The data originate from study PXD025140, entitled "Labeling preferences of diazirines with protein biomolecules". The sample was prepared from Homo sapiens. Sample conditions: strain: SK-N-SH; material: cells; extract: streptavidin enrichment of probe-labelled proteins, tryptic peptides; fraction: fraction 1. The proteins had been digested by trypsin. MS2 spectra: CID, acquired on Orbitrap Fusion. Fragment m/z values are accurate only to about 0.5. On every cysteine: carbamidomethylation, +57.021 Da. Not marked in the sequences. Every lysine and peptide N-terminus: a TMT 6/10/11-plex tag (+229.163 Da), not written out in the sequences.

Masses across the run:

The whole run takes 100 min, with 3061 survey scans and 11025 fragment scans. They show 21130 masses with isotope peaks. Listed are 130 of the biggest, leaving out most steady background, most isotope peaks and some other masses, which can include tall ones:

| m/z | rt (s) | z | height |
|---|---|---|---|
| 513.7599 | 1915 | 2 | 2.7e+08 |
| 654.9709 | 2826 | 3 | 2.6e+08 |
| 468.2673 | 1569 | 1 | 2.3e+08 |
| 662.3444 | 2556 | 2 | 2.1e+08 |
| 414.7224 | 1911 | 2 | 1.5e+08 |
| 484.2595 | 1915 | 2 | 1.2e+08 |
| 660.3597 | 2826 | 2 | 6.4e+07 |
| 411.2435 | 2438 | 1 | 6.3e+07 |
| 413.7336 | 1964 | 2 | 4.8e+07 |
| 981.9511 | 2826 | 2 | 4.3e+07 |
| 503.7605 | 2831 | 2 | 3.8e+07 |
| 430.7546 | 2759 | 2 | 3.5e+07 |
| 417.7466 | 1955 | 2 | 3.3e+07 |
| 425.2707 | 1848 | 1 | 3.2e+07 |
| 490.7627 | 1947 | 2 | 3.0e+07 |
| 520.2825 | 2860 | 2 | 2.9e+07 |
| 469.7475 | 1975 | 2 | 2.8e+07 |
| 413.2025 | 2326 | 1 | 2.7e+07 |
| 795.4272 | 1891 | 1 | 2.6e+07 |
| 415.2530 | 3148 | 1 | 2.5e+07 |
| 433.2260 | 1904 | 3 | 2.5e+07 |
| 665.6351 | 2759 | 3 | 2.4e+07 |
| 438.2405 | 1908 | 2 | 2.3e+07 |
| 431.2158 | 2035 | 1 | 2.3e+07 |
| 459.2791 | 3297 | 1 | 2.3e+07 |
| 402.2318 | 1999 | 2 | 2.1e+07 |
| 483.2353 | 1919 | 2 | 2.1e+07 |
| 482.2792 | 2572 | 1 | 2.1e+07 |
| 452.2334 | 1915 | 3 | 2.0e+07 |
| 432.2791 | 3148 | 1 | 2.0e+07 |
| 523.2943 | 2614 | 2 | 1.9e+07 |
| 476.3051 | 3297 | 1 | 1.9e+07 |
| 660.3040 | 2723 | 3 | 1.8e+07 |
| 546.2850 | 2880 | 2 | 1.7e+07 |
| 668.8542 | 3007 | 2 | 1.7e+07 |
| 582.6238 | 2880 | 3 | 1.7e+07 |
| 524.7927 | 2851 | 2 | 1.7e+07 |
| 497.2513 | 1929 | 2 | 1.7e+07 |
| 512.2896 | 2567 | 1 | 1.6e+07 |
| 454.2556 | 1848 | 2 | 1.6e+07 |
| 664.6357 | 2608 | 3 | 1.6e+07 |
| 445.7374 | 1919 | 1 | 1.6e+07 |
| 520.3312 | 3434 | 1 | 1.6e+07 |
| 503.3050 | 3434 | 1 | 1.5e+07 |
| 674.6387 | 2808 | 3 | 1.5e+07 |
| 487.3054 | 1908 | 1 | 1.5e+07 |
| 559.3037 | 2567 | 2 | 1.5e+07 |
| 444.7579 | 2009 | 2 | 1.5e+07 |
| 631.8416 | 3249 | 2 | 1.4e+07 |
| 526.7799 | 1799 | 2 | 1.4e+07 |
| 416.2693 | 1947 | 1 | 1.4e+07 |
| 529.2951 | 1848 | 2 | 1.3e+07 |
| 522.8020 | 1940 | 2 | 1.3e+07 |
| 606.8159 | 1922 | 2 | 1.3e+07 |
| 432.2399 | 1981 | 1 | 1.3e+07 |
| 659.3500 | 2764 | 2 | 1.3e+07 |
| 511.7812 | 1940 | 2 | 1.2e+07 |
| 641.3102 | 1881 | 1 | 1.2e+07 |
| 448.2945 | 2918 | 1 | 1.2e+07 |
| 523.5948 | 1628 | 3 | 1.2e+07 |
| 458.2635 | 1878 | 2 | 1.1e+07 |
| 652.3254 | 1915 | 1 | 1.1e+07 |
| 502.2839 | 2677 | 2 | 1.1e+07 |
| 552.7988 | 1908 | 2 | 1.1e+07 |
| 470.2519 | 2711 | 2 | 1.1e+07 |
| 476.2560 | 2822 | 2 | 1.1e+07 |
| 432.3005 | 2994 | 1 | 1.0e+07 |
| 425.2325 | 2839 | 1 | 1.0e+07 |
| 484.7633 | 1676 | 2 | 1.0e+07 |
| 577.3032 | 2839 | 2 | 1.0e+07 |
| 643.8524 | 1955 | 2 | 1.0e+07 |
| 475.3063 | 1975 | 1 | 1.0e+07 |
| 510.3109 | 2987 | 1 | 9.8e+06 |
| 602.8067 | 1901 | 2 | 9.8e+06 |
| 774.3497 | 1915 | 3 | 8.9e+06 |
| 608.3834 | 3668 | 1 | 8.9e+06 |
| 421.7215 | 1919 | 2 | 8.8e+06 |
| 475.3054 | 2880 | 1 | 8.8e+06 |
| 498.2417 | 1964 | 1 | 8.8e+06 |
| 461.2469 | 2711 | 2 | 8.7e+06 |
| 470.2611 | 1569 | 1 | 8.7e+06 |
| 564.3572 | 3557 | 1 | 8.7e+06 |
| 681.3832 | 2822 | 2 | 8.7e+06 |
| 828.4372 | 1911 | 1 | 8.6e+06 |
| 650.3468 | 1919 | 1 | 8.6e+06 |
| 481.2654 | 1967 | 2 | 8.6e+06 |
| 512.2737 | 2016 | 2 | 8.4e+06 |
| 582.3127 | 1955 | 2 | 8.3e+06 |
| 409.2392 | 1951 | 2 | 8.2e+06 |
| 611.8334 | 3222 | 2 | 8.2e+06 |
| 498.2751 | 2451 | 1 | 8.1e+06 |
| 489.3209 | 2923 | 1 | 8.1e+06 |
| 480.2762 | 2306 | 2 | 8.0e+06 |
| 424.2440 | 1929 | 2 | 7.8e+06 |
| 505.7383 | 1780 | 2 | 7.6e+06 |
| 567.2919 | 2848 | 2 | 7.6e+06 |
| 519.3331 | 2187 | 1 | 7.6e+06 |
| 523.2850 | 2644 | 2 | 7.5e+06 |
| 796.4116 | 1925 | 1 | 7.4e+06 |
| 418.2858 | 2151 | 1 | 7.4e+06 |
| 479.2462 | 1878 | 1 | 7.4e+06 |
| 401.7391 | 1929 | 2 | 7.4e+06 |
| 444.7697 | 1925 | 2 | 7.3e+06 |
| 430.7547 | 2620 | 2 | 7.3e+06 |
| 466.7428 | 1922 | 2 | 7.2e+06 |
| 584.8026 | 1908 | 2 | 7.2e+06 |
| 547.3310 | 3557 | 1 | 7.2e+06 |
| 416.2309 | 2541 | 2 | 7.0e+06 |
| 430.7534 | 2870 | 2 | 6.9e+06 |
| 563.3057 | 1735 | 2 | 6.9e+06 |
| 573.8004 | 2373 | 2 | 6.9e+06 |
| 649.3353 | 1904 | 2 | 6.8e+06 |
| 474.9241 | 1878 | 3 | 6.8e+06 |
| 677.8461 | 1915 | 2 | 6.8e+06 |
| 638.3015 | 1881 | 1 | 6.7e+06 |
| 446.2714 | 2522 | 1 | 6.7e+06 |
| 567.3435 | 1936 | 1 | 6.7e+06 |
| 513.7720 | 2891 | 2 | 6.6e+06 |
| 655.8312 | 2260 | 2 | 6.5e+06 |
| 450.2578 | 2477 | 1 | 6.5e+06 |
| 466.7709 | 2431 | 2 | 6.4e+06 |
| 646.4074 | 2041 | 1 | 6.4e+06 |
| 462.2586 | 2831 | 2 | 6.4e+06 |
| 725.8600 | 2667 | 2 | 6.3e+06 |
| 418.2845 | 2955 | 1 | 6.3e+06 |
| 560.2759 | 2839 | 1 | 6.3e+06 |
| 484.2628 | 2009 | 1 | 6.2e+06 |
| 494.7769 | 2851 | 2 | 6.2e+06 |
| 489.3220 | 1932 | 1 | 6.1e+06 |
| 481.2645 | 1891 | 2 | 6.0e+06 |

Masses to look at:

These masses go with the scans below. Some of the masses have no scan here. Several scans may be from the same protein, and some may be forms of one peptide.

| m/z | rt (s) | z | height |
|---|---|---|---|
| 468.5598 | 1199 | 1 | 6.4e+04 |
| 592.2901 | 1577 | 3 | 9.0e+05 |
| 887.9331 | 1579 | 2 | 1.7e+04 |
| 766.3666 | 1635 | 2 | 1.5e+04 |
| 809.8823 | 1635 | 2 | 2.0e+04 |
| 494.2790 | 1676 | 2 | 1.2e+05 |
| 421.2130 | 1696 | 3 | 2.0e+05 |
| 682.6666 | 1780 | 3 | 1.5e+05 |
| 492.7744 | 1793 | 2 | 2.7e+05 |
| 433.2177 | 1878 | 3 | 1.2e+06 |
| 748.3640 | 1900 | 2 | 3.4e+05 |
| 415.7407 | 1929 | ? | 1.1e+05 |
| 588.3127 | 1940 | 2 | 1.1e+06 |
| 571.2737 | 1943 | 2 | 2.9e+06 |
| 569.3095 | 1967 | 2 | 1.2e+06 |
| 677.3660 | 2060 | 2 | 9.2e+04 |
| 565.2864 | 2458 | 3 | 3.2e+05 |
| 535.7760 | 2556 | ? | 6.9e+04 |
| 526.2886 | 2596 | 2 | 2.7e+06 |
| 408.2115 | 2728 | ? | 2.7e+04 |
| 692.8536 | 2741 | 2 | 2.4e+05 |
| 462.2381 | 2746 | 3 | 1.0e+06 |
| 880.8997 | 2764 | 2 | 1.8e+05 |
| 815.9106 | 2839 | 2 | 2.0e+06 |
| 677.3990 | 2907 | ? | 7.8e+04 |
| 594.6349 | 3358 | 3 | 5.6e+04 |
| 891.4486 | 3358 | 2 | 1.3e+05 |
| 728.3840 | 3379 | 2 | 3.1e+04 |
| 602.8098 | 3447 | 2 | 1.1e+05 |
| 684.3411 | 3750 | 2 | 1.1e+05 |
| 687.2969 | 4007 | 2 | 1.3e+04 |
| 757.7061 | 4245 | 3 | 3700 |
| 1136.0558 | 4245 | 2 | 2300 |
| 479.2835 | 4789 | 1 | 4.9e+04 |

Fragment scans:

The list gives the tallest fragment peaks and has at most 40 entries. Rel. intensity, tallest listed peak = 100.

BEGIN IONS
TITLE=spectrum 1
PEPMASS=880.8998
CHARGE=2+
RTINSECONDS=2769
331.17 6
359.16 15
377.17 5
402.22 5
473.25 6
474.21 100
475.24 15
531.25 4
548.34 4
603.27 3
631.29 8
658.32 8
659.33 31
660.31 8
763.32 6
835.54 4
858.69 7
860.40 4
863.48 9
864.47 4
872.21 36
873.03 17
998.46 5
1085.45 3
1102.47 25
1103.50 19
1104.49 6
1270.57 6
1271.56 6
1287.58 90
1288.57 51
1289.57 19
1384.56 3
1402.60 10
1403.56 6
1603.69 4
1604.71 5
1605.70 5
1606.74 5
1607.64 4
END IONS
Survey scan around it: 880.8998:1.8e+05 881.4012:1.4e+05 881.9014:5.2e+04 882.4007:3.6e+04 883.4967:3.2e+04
Annotated peaks: a1 at 331.17, b1 at 359.16, b2 at 474.21, b2 13C at 475.24, b3 at 531.25, y5 at 603.27, a4 at 631.29, b4 at 659.33, b4 13C at 660.31, y6 at 763.32, y7-17 at 860.40, precursor-18^2 at 872.21, b7 at 998.46, y9-17 at 1085.45, y9 at 1102.47, y9 13C at 1103.50, y11-17 at 1270.57, y11-17 13C at 1271.56, y11 at 1287.58, y11 13C at 1288.57, y12-18 at 1384.56, y12 at 1402.60, y12 13C at 1403.56
Peptide call: EN(deam)GQPQNCGGQWR
ID confidence: fairly confident

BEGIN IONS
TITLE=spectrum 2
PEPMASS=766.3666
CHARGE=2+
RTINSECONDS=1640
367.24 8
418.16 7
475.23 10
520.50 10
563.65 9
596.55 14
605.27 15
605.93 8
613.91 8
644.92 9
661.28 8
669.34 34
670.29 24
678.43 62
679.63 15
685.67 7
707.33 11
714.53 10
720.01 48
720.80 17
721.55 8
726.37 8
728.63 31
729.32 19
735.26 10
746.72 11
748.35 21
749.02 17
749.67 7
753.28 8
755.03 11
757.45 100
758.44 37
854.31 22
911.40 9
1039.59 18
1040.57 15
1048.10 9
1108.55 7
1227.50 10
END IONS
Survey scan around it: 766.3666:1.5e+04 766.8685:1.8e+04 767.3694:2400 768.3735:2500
Annotated peaks: b1 at 367.24, y5-18 at 475.23, b8^2 at 520.50, y7-17 at 661.28, b4 at 669.34, y7 at 678.43, y7 13C at 679.63, b12-18^2 at 720.01, b5 at 726.37, precursor-18^2 at 757.45, b6 at 854.31, b7 at 911.40, b8 at 1039.59, b8 13C at 1040.57, b9-18 at 1108.55, b10 at 1227.50
Peptide call: HSQSGQGQSTQTG
ID confidence: confident

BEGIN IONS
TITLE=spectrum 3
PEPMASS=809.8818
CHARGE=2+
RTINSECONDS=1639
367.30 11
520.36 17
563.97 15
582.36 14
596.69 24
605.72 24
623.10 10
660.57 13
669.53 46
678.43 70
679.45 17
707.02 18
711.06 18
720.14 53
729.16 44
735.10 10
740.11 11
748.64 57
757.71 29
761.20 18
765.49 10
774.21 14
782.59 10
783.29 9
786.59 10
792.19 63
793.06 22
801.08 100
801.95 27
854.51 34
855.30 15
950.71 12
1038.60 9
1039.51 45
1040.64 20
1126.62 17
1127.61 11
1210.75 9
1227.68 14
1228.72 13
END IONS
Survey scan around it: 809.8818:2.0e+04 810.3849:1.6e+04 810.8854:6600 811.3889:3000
Compared with scan 2, this peptide measures about 87.03 Da heavier. The two peak together, so the shorter may have broken off the longer in the ion source. Shared peaks include that scan's b1, b4, b6, b8, b8^2 and b10. Moved by the same mass: that scan's y7 to 765.49 (y8 here).
Annotated peaks: b1 at 367.30, b8^2 at 520.36, b9^2 at 563.97, b3 at 582.36, b4 at 669.53, b11^2 at 678.43, b12^2 at 729.16, y8 at 765.49, precursor-18^2 at 801.08, b6 at 854.51, b8 at 1039.51, b8 13C at 1040.64, b9 at 1126.62, b9 13C at 1127.61, b10 at 1227.68, b10 13C at 1228.72
Peptide call: HSQSGQGQSTQTGS
ID confidence: confident

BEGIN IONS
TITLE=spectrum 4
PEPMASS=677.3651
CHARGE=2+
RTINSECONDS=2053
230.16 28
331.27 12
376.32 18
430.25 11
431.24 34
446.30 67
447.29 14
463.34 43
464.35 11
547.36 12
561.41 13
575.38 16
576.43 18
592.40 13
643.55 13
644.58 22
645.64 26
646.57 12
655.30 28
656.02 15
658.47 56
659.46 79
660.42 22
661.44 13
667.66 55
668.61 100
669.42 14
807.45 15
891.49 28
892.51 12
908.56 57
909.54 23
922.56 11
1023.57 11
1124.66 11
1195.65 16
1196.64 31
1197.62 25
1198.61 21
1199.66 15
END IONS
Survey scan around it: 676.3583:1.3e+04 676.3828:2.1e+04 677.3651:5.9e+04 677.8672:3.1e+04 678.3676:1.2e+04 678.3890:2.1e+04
Annotated peaks: b1 at 331.27, y1 at 376.32, b2 at 446.30, b2 13C at 447.29, y2 at 463.34, y2 13C at 464.35, b3 at 547.36, y3-17 at 575.38, y3 at 592.40, precursor-18^2 at 668.61, y5 at 807.45, b6 at 891.49, b6 13C at 892.51, y6 at 908.56, y6 13C at 909.54, y7 at 1023.57
Peptide call: TDTSQESK
ID confidence: confident

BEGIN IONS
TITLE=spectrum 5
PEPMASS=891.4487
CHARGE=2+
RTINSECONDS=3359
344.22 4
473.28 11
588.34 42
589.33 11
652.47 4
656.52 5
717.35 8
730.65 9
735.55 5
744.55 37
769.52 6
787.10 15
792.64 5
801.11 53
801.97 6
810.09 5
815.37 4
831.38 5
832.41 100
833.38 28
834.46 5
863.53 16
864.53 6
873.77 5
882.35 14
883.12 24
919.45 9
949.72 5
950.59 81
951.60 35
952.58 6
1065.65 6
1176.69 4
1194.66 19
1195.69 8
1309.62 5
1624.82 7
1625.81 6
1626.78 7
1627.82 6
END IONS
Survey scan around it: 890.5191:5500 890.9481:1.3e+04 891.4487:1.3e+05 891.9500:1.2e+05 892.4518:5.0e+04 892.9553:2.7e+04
Annotated peaks: b1 at 344.22, b2 at 473.28, b3 at 588.34, b3 13C at 589.33, y3 at 652.47, b4 at 717.35, b9^2 at 744.55, b10^2 at 801.11, b5-17 at 815.37, b5 at 832.41, b5 13C at 833.38, y5 at 863.53, y5 13C at 864.53, precursor-18^2 at 882.35, b6 at 919.45, y6 at 950.59, y6 13C at 951.60, y7 at 1065.65, y8-18 at 1176.69, y8 at 1194.66, y8 13C at 1195.69, y9 at 1309.62
Peptide call: NEDEDSPNKLY
ID confidence: confident

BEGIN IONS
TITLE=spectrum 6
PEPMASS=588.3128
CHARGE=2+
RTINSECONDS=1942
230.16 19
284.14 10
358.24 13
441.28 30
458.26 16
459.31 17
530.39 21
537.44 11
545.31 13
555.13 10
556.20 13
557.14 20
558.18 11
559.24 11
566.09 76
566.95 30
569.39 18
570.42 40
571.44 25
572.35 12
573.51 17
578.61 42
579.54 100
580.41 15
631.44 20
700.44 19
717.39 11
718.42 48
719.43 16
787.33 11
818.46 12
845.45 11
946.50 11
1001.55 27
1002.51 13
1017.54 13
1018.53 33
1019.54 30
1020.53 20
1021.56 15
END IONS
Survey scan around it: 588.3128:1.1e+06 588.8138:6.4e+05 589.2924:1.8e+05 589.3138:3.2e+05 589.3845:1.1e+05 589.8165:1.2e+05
Annotated peaks: b2 at 358.24, b3-18 at 441.28, y4 at 458.26, b3 at 459.31, b4 at 530.39, y5 at 545.31, precursor-18^2 at 579.54, b5 at 631.44, b6-18 at 700.44, y7 at 717.39, b6 at 718.42, b6 13C at 719.43, y8 at 818.46, b9 at 1001.55, b9 13C at 1002.51
Peptide call: GATATSPGER
ID confidence: confident

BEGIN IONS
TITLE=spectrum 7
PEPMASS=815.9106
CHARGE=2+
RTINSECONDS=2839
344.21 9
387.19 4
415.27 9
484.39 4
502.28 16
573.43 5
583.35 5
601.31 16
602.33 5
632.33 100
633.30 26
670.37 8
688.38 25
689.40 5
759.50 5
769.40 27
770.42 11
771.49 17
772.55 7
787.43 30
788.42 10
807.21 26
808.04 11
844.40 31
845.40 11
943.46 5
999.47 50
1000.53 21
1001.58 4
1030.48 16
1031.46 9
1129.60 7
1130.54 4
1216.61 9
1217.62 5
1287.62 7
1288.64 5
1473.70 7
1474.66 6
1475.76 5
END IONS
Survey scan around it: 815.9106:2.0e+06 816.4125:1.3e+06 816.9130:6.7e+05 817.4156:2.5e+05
Annotated peaks: b1 at 344.21, a2 at 387.19, b2 at 415.27, b3-18 at 484.39, b3 at 502.28, a4 at 573.43, b4-18 at 583.35, b4 at 601.31, b4 13C at 602.33, y6 at 632.33, y6 13C at 633.30, b5-18 at 670.37, b5 at 688.38, b5 13C at 689.40, a6 at 759.50, b6-18 at 769.40, b6 at 787.43, b6 13C at 788.42, precursor-18^2 at 807.21, y8 at 844.40, y8 13C at 845.40, y9 at 943.46, b8 at 999.47, b8 13C at 1000.53, y10 at 1030.48, y10 13C at 1031.46, y11 at 1129.60, y11 13C at 1130.54, y12 at 1216.61, y12 13C at 1217.62, y13 at 1287.62, y13 13C at 1288.64
Peptide call: NASVSVPDSSGPER
ID confidence: confident

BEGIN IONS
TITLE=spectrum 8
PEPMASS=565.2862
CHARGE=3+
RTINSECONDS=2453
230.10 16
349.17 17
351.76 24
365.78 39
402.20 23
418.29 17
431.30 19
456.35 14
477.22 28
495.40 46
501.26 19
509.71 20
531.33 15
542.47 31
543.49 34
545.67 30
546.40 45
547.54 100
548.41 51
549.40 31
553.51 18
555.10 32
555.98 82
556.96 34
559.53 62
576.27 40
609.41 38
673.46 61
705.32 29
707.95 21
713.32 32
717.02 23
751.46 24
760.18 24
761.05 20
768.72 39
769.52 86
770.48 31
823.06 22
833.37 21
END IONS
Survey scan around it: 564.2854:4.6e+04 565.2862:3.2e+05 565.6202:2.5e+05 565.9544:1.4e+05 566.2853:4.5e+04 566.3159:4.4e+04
Annotated peaks: y3 at 349.17, b4^2 at 365.78, b5^2 at 431.30, y4 at 477.22, b6^2 at 495.40, y9^2 at 547.54, y5 at 576.27, b8^2 at 609.41, b9^2 at 673.46, y6 at 705.32, b10-18^2 at 707.95, b10^2 at 717.02, b11-18^2 at 751.46, b11^2 at 760.18, y7 at 833.37
Peptide call: SRQEMQEVQSSR
ID confidence: confident

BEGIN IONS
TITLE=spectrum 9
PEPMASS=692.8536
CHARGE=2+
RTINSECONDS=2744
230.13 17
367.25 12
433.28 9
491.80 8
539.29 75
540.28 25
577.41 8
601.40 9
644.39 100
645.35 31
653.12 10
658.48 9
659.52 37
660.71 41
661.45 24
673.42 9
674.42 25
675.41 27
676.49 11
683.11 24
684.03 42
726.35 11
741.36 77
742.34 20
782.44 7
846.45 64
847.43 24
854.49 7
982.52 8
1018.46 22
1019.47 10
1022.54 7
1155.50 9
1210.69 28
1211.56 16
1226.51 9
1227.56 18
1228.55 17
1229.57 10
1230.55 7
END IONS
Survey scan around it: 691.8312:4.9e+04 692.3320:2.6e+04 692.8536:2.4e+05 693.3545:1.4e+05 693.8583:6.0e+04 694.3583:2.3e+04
Annotated peaks: b1 at 367.25, b7^2 at 491.80, b3 at 539.29, b3 13C at 540.28, y5 at 644.39, y5 13C at 645.35, precursor-18^2 at 684.03, b5 at 741.36, y7 at 846.45, y7 13C at 847.43, b6 at 854.49, b7 at 982.52, y9 at 1018.46, y9 13C at 1019.47, b9 at 1210.69, b9 13C at 1211.56
Peptide call: HGDSDLQLDR
ID confidence: confident

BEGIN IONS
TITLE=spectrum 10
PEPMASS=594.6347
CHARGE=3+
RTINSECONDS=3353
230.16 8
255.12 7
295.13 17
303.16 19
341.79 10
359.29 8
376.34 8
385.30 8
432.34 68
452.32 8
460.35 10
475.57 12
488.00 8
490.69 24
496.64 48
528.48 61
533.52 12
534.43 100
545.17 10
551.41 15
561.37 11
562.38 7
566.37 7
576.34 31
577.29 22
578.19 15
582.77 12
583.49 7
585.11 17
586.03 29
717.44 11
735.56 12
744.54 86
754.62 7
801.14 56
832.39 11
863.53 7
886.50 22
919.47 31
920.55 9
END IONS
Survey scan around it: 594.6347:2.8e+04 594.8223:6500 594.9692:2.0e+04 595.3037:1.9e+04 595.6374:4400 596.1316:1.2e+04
Same neutral mass as scan 5, at another charge and at about the same time. The peaks in common include scan 5's b4, b5, b6, b9^2, b10^2 and y5.
Annotated peaks: y2 at 295.13, y5^2 at 432.34, b6^2 at 460.35, y7^2 at 533.52, b4 at 717.44, b9-18^2 at 735.56, b9^2 at 744.54, b10^2 at 801.14, b5 at 832.39, y5 at 863.53, b6 at 919.47, b6 13C at 920.55
Peptide call: NEDEDSPNKLY
ID confidence: confident

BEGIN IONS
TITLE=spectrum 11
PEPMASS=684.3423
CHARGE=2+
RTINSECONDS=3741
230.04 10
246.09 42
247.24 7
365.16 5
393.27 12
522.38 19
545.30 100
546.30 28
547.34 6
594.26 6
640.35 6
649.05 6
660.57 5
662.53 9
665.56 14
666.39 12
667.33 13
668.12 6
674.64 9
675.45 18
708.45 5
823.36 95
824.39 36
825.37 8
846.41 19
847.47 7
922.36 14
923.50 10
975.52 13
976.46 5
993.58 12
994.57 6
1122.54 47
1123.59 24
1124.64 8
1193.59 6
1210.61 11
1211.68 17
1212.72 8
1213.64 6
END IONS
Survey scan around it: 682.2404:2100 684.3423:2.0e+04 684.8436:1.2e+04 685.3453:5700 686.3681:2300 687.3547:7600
Annotated peaks: y2 at 246.09, a1 at 365.16, b1 at 393.27, b2 at 522.38, y5 at 545.30, y5 13C at 546.30, precursor-18^2 at 675.45, b3 at 708.45, b4 at 823.36, b4 13C at 824.39, y7 at 846.41, y7 13C at 847.47, b5 at 922.36, b5 13C at 923.50, y8 or b6-18 at 975.52, b6 at 993.58, b6 13C at 994.57, b7 at 1122.54, b7 13C at 1123.59, b8 at 1193.59
Peptide call: YEWDVAEAR
ID confidence: confident

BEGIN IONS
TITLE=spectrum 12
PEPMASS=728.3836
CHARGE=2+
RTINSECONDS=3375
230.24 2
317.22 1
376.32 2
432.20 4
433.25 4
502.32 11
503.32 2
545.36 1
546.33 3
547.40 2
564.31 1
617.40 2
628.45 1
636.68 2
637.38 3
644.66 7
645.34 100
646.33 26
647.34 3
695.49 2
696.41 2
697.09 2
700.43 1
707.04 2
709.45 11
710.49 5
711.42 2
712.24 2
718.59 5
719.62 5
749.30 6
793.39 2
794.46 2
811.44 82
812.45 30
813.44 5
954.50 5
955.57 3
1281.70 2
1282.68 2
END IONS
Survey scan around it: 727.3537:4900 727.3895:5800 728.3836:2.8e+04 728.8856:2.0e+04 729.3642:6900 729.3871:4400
Annotated peaks: b1 at 317.22, y4 or a3 at 502.32, b4 at 645.34, b4 13C at 646.33, precursor-18^2 at 719.62, y7-18 at 793.39, y7 at 811.44, y7 13C at 812.45, b7 at 954.50, b7 13C at 955.57, b10 at 1281.70, b10 13C at 1282.68
Peptide call: SVNDPPDVLDR
ID confidence: confident

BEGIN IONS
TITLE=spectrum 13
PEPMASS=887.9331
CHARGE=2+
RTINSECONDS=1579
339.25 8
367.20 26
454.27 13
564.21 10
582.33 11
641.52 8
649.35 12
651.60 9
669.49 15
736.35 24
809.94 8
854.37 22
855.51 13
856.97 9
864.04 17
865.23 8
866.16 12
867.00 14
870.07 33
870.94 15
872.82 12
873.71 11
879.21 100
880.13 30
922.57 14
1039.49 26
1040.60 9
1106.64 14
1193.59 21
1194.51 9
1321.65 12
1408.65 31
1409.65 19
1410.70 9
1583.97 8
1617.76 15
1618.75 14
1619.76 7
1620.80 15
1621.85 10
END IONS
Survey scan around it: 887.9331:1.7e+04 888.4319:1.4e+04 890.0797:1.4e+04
Against scan 3, the neutral mass is about 156.10 Da heavier. Recurring here: that scan's b1, b3, b6 and b8.
Annotated peaks: a1 at 339.25, b1 at 367.20, b2 at 454.27, b3-18 or b9^2 at 564.21, b3 at 582.33, y6 at 649.35, b4 or b11-18^2 at 669.49, y7 at 736.35, b6 at 854.37, b6 13C at 855.51, precursor-18^2 at 879.21, b8 at 1039.49, b8 13C at 1040.60, y11 at 1106.64, y12 at 1193.59, y12 13C at 1194.51, y13 at 1321.65, y14 at 1408.65, y14 13C at 1409.65
Peptide call: HSQSGQGQSTQTGSR
ID confidence: confident

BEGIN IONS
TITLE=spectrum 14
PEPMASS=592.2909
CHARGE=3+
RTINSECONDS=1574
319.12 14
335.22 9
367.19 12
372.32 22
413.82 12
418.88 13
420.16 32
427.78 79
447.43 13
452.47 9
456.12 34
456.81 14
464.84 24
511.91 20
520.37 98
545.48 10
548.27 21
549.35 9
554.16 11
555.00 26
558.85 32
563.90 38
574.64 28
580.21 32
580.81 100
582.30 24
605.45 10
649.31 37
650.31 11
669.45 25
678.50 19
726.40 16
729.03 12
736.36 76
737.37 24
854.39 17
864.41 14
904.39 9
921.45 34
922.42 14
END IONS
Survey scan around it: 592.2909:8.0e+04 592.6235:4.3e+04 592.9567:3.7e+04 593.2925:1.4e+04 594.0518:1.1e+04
Same neutral mass as scan 13, at another charge and at about the same time. Shared peaks include that scan's b1, b3, b6, y6 and y7.
Annotated peaks: y3 at 319.12, b4^2 at 335.22, b1 at 367.19, y4 at 420.16, b6^2 at 427.78, b7-18^2 at 447.43, b7^2 at 456.12, b8^2 at 520.37, y5 at 548.27, y5 13C at 549.35, b9-18^2 at 555.00, b9^2 at 563.90, b3 at 582.30, b10-18^2 at 605.45, y6 at 649.31, y6 13C at 650.31, b4 or b11-18^2 at 669.45, b11^2 at 678.50, b5 at 726.40, b12^2 at 729.03, y7 at 736.36, y7 13C at 737.37, b6 at 854.39, y8 at 864.41, y9-17 at 904.39, y9 at 921.45, y9 13C at 922.42
Peptide call: HSQSGQGQSTQTGSR
ID confidence: confident

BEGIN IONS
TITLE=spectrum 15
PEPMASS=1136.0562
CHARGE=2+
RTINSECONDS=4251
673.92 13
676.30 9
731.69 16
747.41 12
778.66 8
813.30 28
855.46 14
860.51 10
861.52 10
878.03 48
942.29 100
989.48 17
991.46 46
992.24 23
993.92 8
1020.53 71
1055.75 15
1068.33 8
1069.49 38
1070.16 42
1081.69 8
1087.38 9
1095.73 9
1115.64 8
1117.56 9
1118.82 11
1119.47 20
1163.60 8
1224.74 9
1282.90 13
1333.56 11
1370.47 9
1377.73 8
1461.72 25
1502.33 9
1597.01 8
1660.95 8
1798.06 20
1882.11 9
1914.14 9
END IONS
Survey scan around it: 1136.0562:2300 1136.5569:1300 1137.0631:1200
Annotated peaks: b8^2 at 673.92, b4 at 676.30, b9^2 at 731.69, b5 at 747.41, b10^2 at 813.30, b6 at 860.51, b12^2 at 942.29, b7 at 989.48, b13^2 at 991.46, b15^2 at 1069.49, y9 at 1282.90, b9 at 1461.72, a10 at 1597.01, y14 at 1798.06
Peptide call: EDMAALEKDYEEVGVD
ID confidence: confident

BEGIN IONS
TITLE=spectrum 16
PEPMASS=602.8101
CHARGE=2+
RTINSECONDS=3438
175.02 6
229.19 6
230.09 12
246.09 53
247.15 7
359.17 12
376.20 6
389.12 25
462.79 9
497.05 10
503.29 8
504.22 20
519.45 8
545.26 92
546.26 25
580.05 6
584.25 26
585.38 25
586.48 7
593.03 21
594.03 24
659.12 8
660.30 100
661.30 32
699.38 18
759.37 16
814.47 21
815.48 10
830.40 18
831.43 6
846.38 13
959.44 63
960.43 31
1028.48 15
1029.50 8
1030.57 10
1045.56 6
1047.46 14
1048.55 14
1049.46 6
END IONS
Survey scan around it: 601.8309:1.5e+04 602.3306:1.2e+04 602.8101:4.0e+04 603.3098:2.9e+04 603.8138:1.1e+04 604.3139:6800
Compared with scan 11, the neutral mass is about 163.06 Da lighter. The peaks in common include that scan's y2 and y7. Moved by the same mass: that scan's b2 to 359.17 (b1 here), b5 to 759.37 (b4 here), b6 to 830.40 (b5 here), b7 to 959.44 (b6 here), b8 to 1030.57 (b7 here).
Annotated peaks: y1 at 175.02, y2-17 at 229.19, y2 at 246.09, b1 at 359.17, y5 or b2 at 545.26, precursor-18^2 at 594.03, y6 or b3 at 660.30, b4 at 759.37, b5 at 830.40, b5 13C at 831.43, y7 at 846.38, b6 at 959.44, b6 13C at 960.43, b7 at 1030.57
Peptide call: EWDVAEAR
ID confidence: confident

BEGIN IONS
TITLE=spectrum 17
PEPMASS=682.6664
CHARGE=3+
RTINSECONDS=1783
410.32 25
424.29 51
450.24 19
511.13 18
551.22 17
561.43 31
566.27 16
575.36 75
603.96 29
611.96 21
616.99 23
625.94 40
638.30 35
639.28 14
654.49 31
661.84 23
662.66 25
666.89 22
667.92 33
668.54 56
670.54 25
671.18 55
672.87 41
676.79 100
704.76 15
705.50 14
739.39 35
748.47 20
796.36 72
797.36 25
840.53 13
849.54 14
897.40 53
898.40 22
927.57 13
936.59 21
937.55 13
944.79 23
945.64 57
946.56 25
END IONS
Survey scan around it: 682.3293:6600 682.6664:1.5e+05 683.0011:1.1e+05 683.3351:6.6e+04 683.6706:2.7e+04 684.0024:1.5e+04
Annotated peaks: b6^2 at 424.29, y4 at 450.24, y5 at 551.22, b9-18^2 at 566.27, b9^2 at 575.36, b10-18^2 at 616.99, b10^2 at 625.94, y6 at 638.30, y6 13C at 639.28, b11^2 at 654.49, precursor-18^3 at 676.79, b12^2 at 704.76, y7 at 739.39, b13^2 at 748.47, y8 at 796.36, y8 13C at 797.36, b15-18^2 at 840.53, b15^2 at 849.54, y9 at 897.40, y9 13C at 898.40, b17-18^2 at 927.57, b17^2 at 936.59
Peptide call: SRTGSESSQTGTSTTSSR
ID confidence: confident

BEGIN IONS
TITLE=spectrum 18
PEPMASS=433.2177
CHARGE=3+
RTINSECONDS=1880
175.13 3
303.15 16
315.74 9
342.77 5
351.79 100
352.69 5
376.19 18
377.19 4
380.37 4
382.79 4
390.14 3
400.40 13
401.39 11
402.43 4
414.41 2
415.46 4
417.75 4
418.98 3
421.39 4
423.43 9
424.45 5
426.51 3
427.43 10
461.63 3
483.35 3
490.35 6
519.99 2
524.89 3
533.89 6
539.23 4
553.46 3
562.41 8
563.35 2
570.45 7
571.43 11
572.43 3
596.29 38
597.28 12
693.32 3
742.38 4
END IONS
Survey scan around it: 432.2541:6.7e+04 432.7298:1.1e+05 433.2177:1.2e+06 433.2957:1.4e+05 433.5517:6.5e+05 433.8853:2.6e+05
Annotated peaks: y1 at 175.13, b5^2 at 351.79, y4 at 376.19, y4 13C at 377.19, b6^2 at 380.37, precursor-18^3 at 427.43, b3-17 at 483.35, b8^2 at 490.35, b9^2 at 533.89, y5 at 539.23, b10^2 at 562.41, y6 at 596.29, y6 13C at 597.28
Peptide call: RGGSDGYGSGR
ID confidence: confident

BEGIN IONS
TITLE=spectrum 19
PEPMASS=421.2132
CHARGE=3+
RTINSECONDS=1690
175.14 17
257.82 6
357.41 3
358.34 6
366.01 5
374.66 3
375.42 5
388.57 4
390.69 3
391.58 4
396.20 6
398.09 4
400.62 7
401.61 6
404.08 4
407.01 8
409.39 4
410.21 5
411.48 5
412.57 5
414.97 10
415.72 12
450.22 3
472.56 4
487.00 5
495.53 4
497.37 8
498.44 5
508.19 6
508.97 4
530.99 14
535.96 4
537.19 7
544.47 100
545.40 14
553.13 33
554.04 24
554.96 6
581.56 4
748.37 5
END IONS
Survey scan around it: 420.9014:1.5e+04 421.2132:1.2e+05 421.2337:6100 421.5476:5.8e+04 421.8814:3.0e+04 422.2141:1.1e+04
Annotated peaks: y1 at 175.14, b1 at 358.34, y6^2 at 374.66, y3 at 450.22, b6^2 at 487.00, y4 at 537.19, b7^2 at 544.47, y6 at 748.37
Peptide call: QRPNSCDR
ID confidence: confident

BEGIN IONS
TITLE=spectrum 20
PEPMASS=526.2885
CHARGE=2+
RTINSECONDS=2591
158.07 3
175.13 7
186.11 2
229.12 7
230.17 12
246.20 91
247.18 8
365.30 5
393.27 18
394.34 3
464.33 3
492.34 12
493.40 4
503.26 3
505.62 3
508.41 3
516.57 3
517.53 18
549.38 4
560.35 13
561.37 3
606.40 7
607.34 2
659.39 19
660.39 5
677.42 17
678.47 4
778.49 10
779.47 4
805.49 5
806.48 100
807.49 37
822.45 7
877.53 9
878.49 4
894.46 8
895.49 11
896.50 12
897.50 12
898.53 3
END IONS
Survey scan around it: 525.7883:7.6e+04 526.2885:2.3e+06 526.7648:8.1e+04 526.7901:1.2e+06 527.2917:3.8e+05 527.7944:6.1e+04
Annotated peaks: y1-17 at 158.07, y1 at 175.13, y2-17 at 229.12, y2 at 246.20, a1 at 365.30, b1 at 393.27, b1 13C at 394.34, a2 at 464.33, b2 at 492.34, b2 13C at 493.40, y5 at 503.26, precursor-18^2 at 517.53, b3 at 549.38, y6 at 560.35, y6 13C at 561.37, b4 at 606.40, b4 13C at 607.34, y7 at 659.39, y7 13C at 660.39, b5 at 677.42, b5 13C at 678.47, a6 at 778.49, b6 at 806.48, b6 13C at 807.49, b7 at 877.53, b7 13C at 878.49
Peptide call: YVGGAEAR
ID confidence: confident

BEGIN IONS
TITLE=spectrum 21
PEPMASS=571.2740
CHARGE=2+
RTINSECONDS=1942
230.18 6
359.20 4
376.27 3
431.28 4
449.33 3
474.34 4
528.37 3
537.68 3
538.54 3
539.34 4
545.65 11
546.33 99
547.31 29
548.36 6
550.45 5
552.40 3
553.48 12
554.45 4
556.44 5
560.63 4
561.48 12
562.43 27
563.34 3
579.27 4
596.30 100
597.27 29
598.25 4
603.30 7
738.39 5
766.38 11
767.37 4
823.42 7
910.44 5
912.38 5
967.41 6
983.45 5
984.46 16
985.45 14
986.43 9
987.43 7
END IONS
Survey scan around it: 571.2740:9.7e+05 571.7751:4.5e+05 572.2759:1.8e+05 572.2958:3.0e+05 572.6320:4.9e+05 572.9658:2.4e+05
Relative to scan 18, the neutral mass is about 156.10 Da lighter. Recurring here: that scan's y4, y5 and y6.
Annotated peaks: y4-17 at 359.20, y4 at 376.27, b3 at 431.28, b4-18 at 528.37, y5 at 539.34, b4 at 546.33, b4 13C at 547.31, precursor-18^2 at 562.43, y6-17 at 579.27, y6 at 596.30, y6 13C at 597.27, b5 at 603.30, a6 at 738.39, b6 at 766.38, b6 13C at 767.37, b7 at 823.42, b8 at 910.44, b9 at 967.41
Peptide call: GGSDGYGSGR
ID confidence: confident

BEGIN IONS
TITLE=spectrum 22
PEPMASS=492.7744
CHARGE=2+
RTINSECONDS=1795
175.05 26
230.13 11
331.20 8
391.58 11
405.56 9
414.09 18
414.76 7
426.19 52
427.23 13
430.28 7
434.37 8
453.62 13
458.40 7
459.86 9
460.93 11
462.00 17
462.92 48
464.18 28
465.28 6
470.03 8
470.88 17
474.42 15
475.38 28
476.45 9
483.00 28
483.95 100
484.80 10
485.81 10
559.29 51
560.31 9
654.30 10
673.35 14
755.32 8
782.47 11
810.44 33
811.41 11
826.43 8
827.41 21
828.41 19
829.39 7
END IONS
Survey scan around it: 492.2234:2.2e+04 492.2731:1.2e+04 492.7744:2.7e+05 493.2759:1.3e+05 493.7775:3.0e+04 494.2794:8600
Annotated peaks: y1 at 175.05, b1 at 331.20, y4 at 426.19, y4 13C at 427.23, b2 at 430.28, precursor-18^2 at 483.95, b3 at 559.29, b3 13C at 560.31, y6 at 654.30, b5 at 673.35, b6 at 810.44, b6 13C at 811.41
Peptide call: TVEGGHR
ID confidence: fairly confident

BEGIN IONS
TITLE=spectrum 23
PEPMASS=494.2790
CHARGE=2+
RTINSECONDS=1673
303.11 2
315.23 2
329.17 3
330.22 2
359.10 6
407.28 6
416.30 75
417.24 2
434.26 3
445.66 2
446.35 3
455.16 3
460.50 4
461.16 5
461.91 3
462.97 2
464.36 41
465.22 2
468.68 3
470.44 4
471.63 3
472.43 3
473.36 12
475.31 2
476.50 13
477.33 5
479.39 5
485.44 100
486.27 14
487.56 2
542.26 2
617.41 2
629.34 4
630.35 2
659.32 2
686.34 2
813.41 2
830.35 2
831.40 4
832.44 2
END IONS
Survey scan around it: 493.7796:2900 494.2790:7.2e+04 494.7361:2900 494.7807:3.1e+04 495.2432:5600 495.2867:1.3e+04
Annotated peaks: y3 at 329.17, b1 at 359.10, b2 at 416.30, b2 13C at 417.24, a3 at 475.31, y6 at 629.34, y6 13C at 630.35, b4 at 659.32, b6 at 813.41
Peptide call: EGSRGPR
ID confidence: fairly confident

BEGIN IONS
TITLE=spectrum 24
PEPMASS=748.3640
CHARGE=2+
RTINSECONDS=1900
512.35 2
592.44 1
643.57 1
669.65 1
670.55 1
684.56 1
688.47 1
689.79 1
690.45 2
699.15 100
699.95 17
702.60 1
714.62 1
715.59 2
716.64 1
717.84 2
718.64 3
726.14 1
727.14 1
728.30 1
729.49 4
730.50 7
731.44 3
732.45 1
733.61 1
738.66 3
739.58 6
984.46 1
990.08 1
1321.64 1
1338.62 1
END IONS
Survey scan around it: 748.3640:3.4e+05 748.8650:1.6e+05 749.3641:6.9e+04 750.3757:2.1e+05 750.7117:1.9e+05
Annotated peaks: y4 at 512.35, precursor-18^2 at 739.58
Peptide call: SGPHCSESIHR
ID confidence: fairly confident

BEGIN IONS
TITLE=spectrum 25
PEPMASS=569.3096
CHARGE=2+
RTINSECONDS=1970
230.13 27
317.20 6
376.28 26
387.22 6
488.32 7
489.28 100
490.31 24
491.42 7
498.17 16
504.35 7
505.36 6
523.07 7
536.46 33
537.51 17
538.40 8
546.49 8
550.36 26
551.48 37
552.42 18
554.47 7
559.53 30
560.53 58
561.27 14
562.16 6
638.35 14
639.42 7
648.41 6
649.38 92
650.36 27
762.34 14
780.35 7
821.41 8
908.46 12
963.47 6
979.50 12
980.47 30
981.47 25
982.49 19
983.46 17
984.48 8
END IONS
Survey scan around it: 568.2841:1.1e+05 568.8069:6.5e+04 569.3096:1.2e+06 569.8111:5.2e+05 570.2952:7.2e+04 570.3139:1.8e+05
Annotated peaks: b1 at 317.20, y1 at 376.28, y2-17 at 488.32, b3 at 489.28, b3 13C at 490.31, y2 at 505.36, precursor-18^2 at 560.53, precursor-17^2 at 561.27, y4 at 649.38, y4 13C at 650.36, b6 at 762.34, y6 at 821.41
Peptide call: SGDGSEK
ID confidence: fairly confident

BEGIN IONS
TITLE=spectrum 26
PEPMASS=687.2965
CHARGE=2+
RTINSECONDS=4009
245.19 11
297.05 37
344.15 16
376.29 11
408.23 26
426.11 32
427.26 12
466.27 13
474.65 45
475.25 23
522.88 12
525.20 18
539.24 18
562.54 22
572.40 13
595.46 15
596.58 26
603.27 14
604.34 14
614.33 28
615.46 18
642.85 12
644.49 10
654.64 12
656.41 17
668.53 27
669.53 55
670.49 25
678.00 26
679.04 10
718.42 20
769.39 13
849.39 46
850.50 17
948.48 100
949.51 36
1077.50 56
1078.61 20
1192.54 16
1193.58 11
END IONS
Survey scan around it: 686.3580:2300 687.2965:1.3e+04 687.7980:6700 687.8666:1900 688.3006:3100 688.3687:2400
Annotated peaks: y2 at 297.05, b1 at 344.15, y3-18 at 408.23, y3 at 426.11, y3 13C at 427.26, b2 at 475.25, y4 at 525.20, b3 at 603.27, y5 at 656.41, b4 at 718.42, b5 at 849.39, b5 13C at 850.50, b6 at 948.48, b6 13C at 949.51, b7 at 1077.50, b7 13C at 1078.61, b8 at 1192.54, b8 13C at 1193.58
Peptide call: NMQDMVEDY
ID confidence: confident

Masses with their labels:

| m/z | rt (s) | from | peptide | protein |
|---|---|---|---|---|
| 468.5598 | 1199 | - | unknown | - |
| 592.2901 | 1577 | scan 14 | HSQSGQGQSTQTGSR | FLG2, a contaminant |
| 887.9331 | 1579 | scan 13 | HSQSGQGQSTQTGSR | FLG2, a contaminant |
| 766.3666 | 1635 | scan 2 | HSQSGQGQSTQTG | FLG2, a contaminant |
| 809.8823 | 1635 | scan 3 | HSQSGQGQSTQTGS | FLG2, a contaminant |
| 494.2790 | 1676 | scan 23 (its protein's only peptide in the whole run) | EGSRGPR | DDX21 (rests on one peptide) |
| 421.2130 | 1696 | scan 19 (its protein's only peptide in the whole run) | QRPNSCDR | LCE3D (rests on one peptide) |
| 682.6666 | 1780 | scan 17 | SRTGSESSQTGTSTTSSR | EIF4B |
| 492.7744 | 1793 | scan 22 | TVEGGHR | PHB2 |
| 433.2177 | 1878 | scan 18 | RGGSDGYGSGR | HNRNPA2B1 |
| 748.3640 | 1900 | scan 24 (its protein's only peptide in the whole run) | SGPHCSESIHR | PRCP (rests on one peptide) |
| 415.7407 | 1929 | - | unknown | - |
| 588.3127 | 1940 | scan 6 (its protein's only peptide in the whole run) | GATATSPGER | SLC35B2 (rests on one peptide) |
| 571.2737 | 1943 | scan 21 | GGSDGYGSGR | HNRNPA2B1 |
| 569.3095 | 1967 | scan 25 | SGDGSEK | SCAF1 |
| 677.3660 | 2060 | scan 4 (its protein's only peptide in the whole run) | TDTSQESK | XPO5 (rests on one peptide) |
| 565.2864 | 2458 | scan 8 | SRQEMQEVQSSR | HNRNPA2B1 |
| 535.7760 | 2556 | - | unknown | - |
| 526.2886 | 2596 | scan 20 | YVGGAEAR | Streptavidin (P22629) of Streptomyces avidinii, a contaminant |
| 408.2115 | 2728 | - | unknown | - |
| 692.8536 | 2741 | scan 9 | HGDSDLQLDR | TUBB |
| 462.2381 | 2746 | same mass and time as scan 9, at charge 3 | HGDSDLQLDR | TUBB |
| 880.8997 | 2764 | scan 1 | EN(deam)GQPQNCGGQWR | FLG2, a contaminant |
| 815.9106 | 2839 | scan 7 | NASVSVPDSSGPER | HNRNPK |
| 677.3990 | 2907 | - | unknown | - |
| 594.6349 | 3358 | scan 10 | NEDEDSPNKLY | RPL31 |
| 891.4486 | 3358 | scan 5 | NEDEDSPNKLY | RPL31 |
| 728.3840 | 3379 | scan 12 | SVNDPPDVLDR | ILF3 |
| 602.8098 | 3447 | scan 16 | EWDVAEAR | EEF2 |
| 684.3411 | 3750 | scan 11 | YEWDVAEAR | EEF2 |
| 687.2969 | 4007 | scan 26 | NMQDMVEDY | KRT1 (or a close relative), a contaminant |
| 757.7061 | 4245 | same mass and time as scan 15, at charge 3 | EDMAALEKDYEEVGVD | TUBA1B (or a close relative) |
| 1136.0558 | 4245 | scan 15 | EDMAALEKDYEEVGVD | TUBA1B (or a close relative) |
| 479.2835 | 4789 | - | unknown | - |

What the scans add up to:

- Scans 1, 2, 3, 13 and 14: 4 peptides of Filaggrin-2 (FLG2, Q5D862), a common contaminant. These scans cover residues 359-371 and 1249-1263 of its 2391 residues.
- Scans 8, 18 and 21: 3 peptides of Heterogeneous nuclear ribonucleoproteins A2/B1 (HNRNPA2B1, P22626). These scans cover residues 189-200 and 228-238 of its 353 residues.
- Scans 11 and 16: 2 peptides of Elongation factor 2 (EEF2, P13639). These scans cover residues 639-647 of its 858 residues.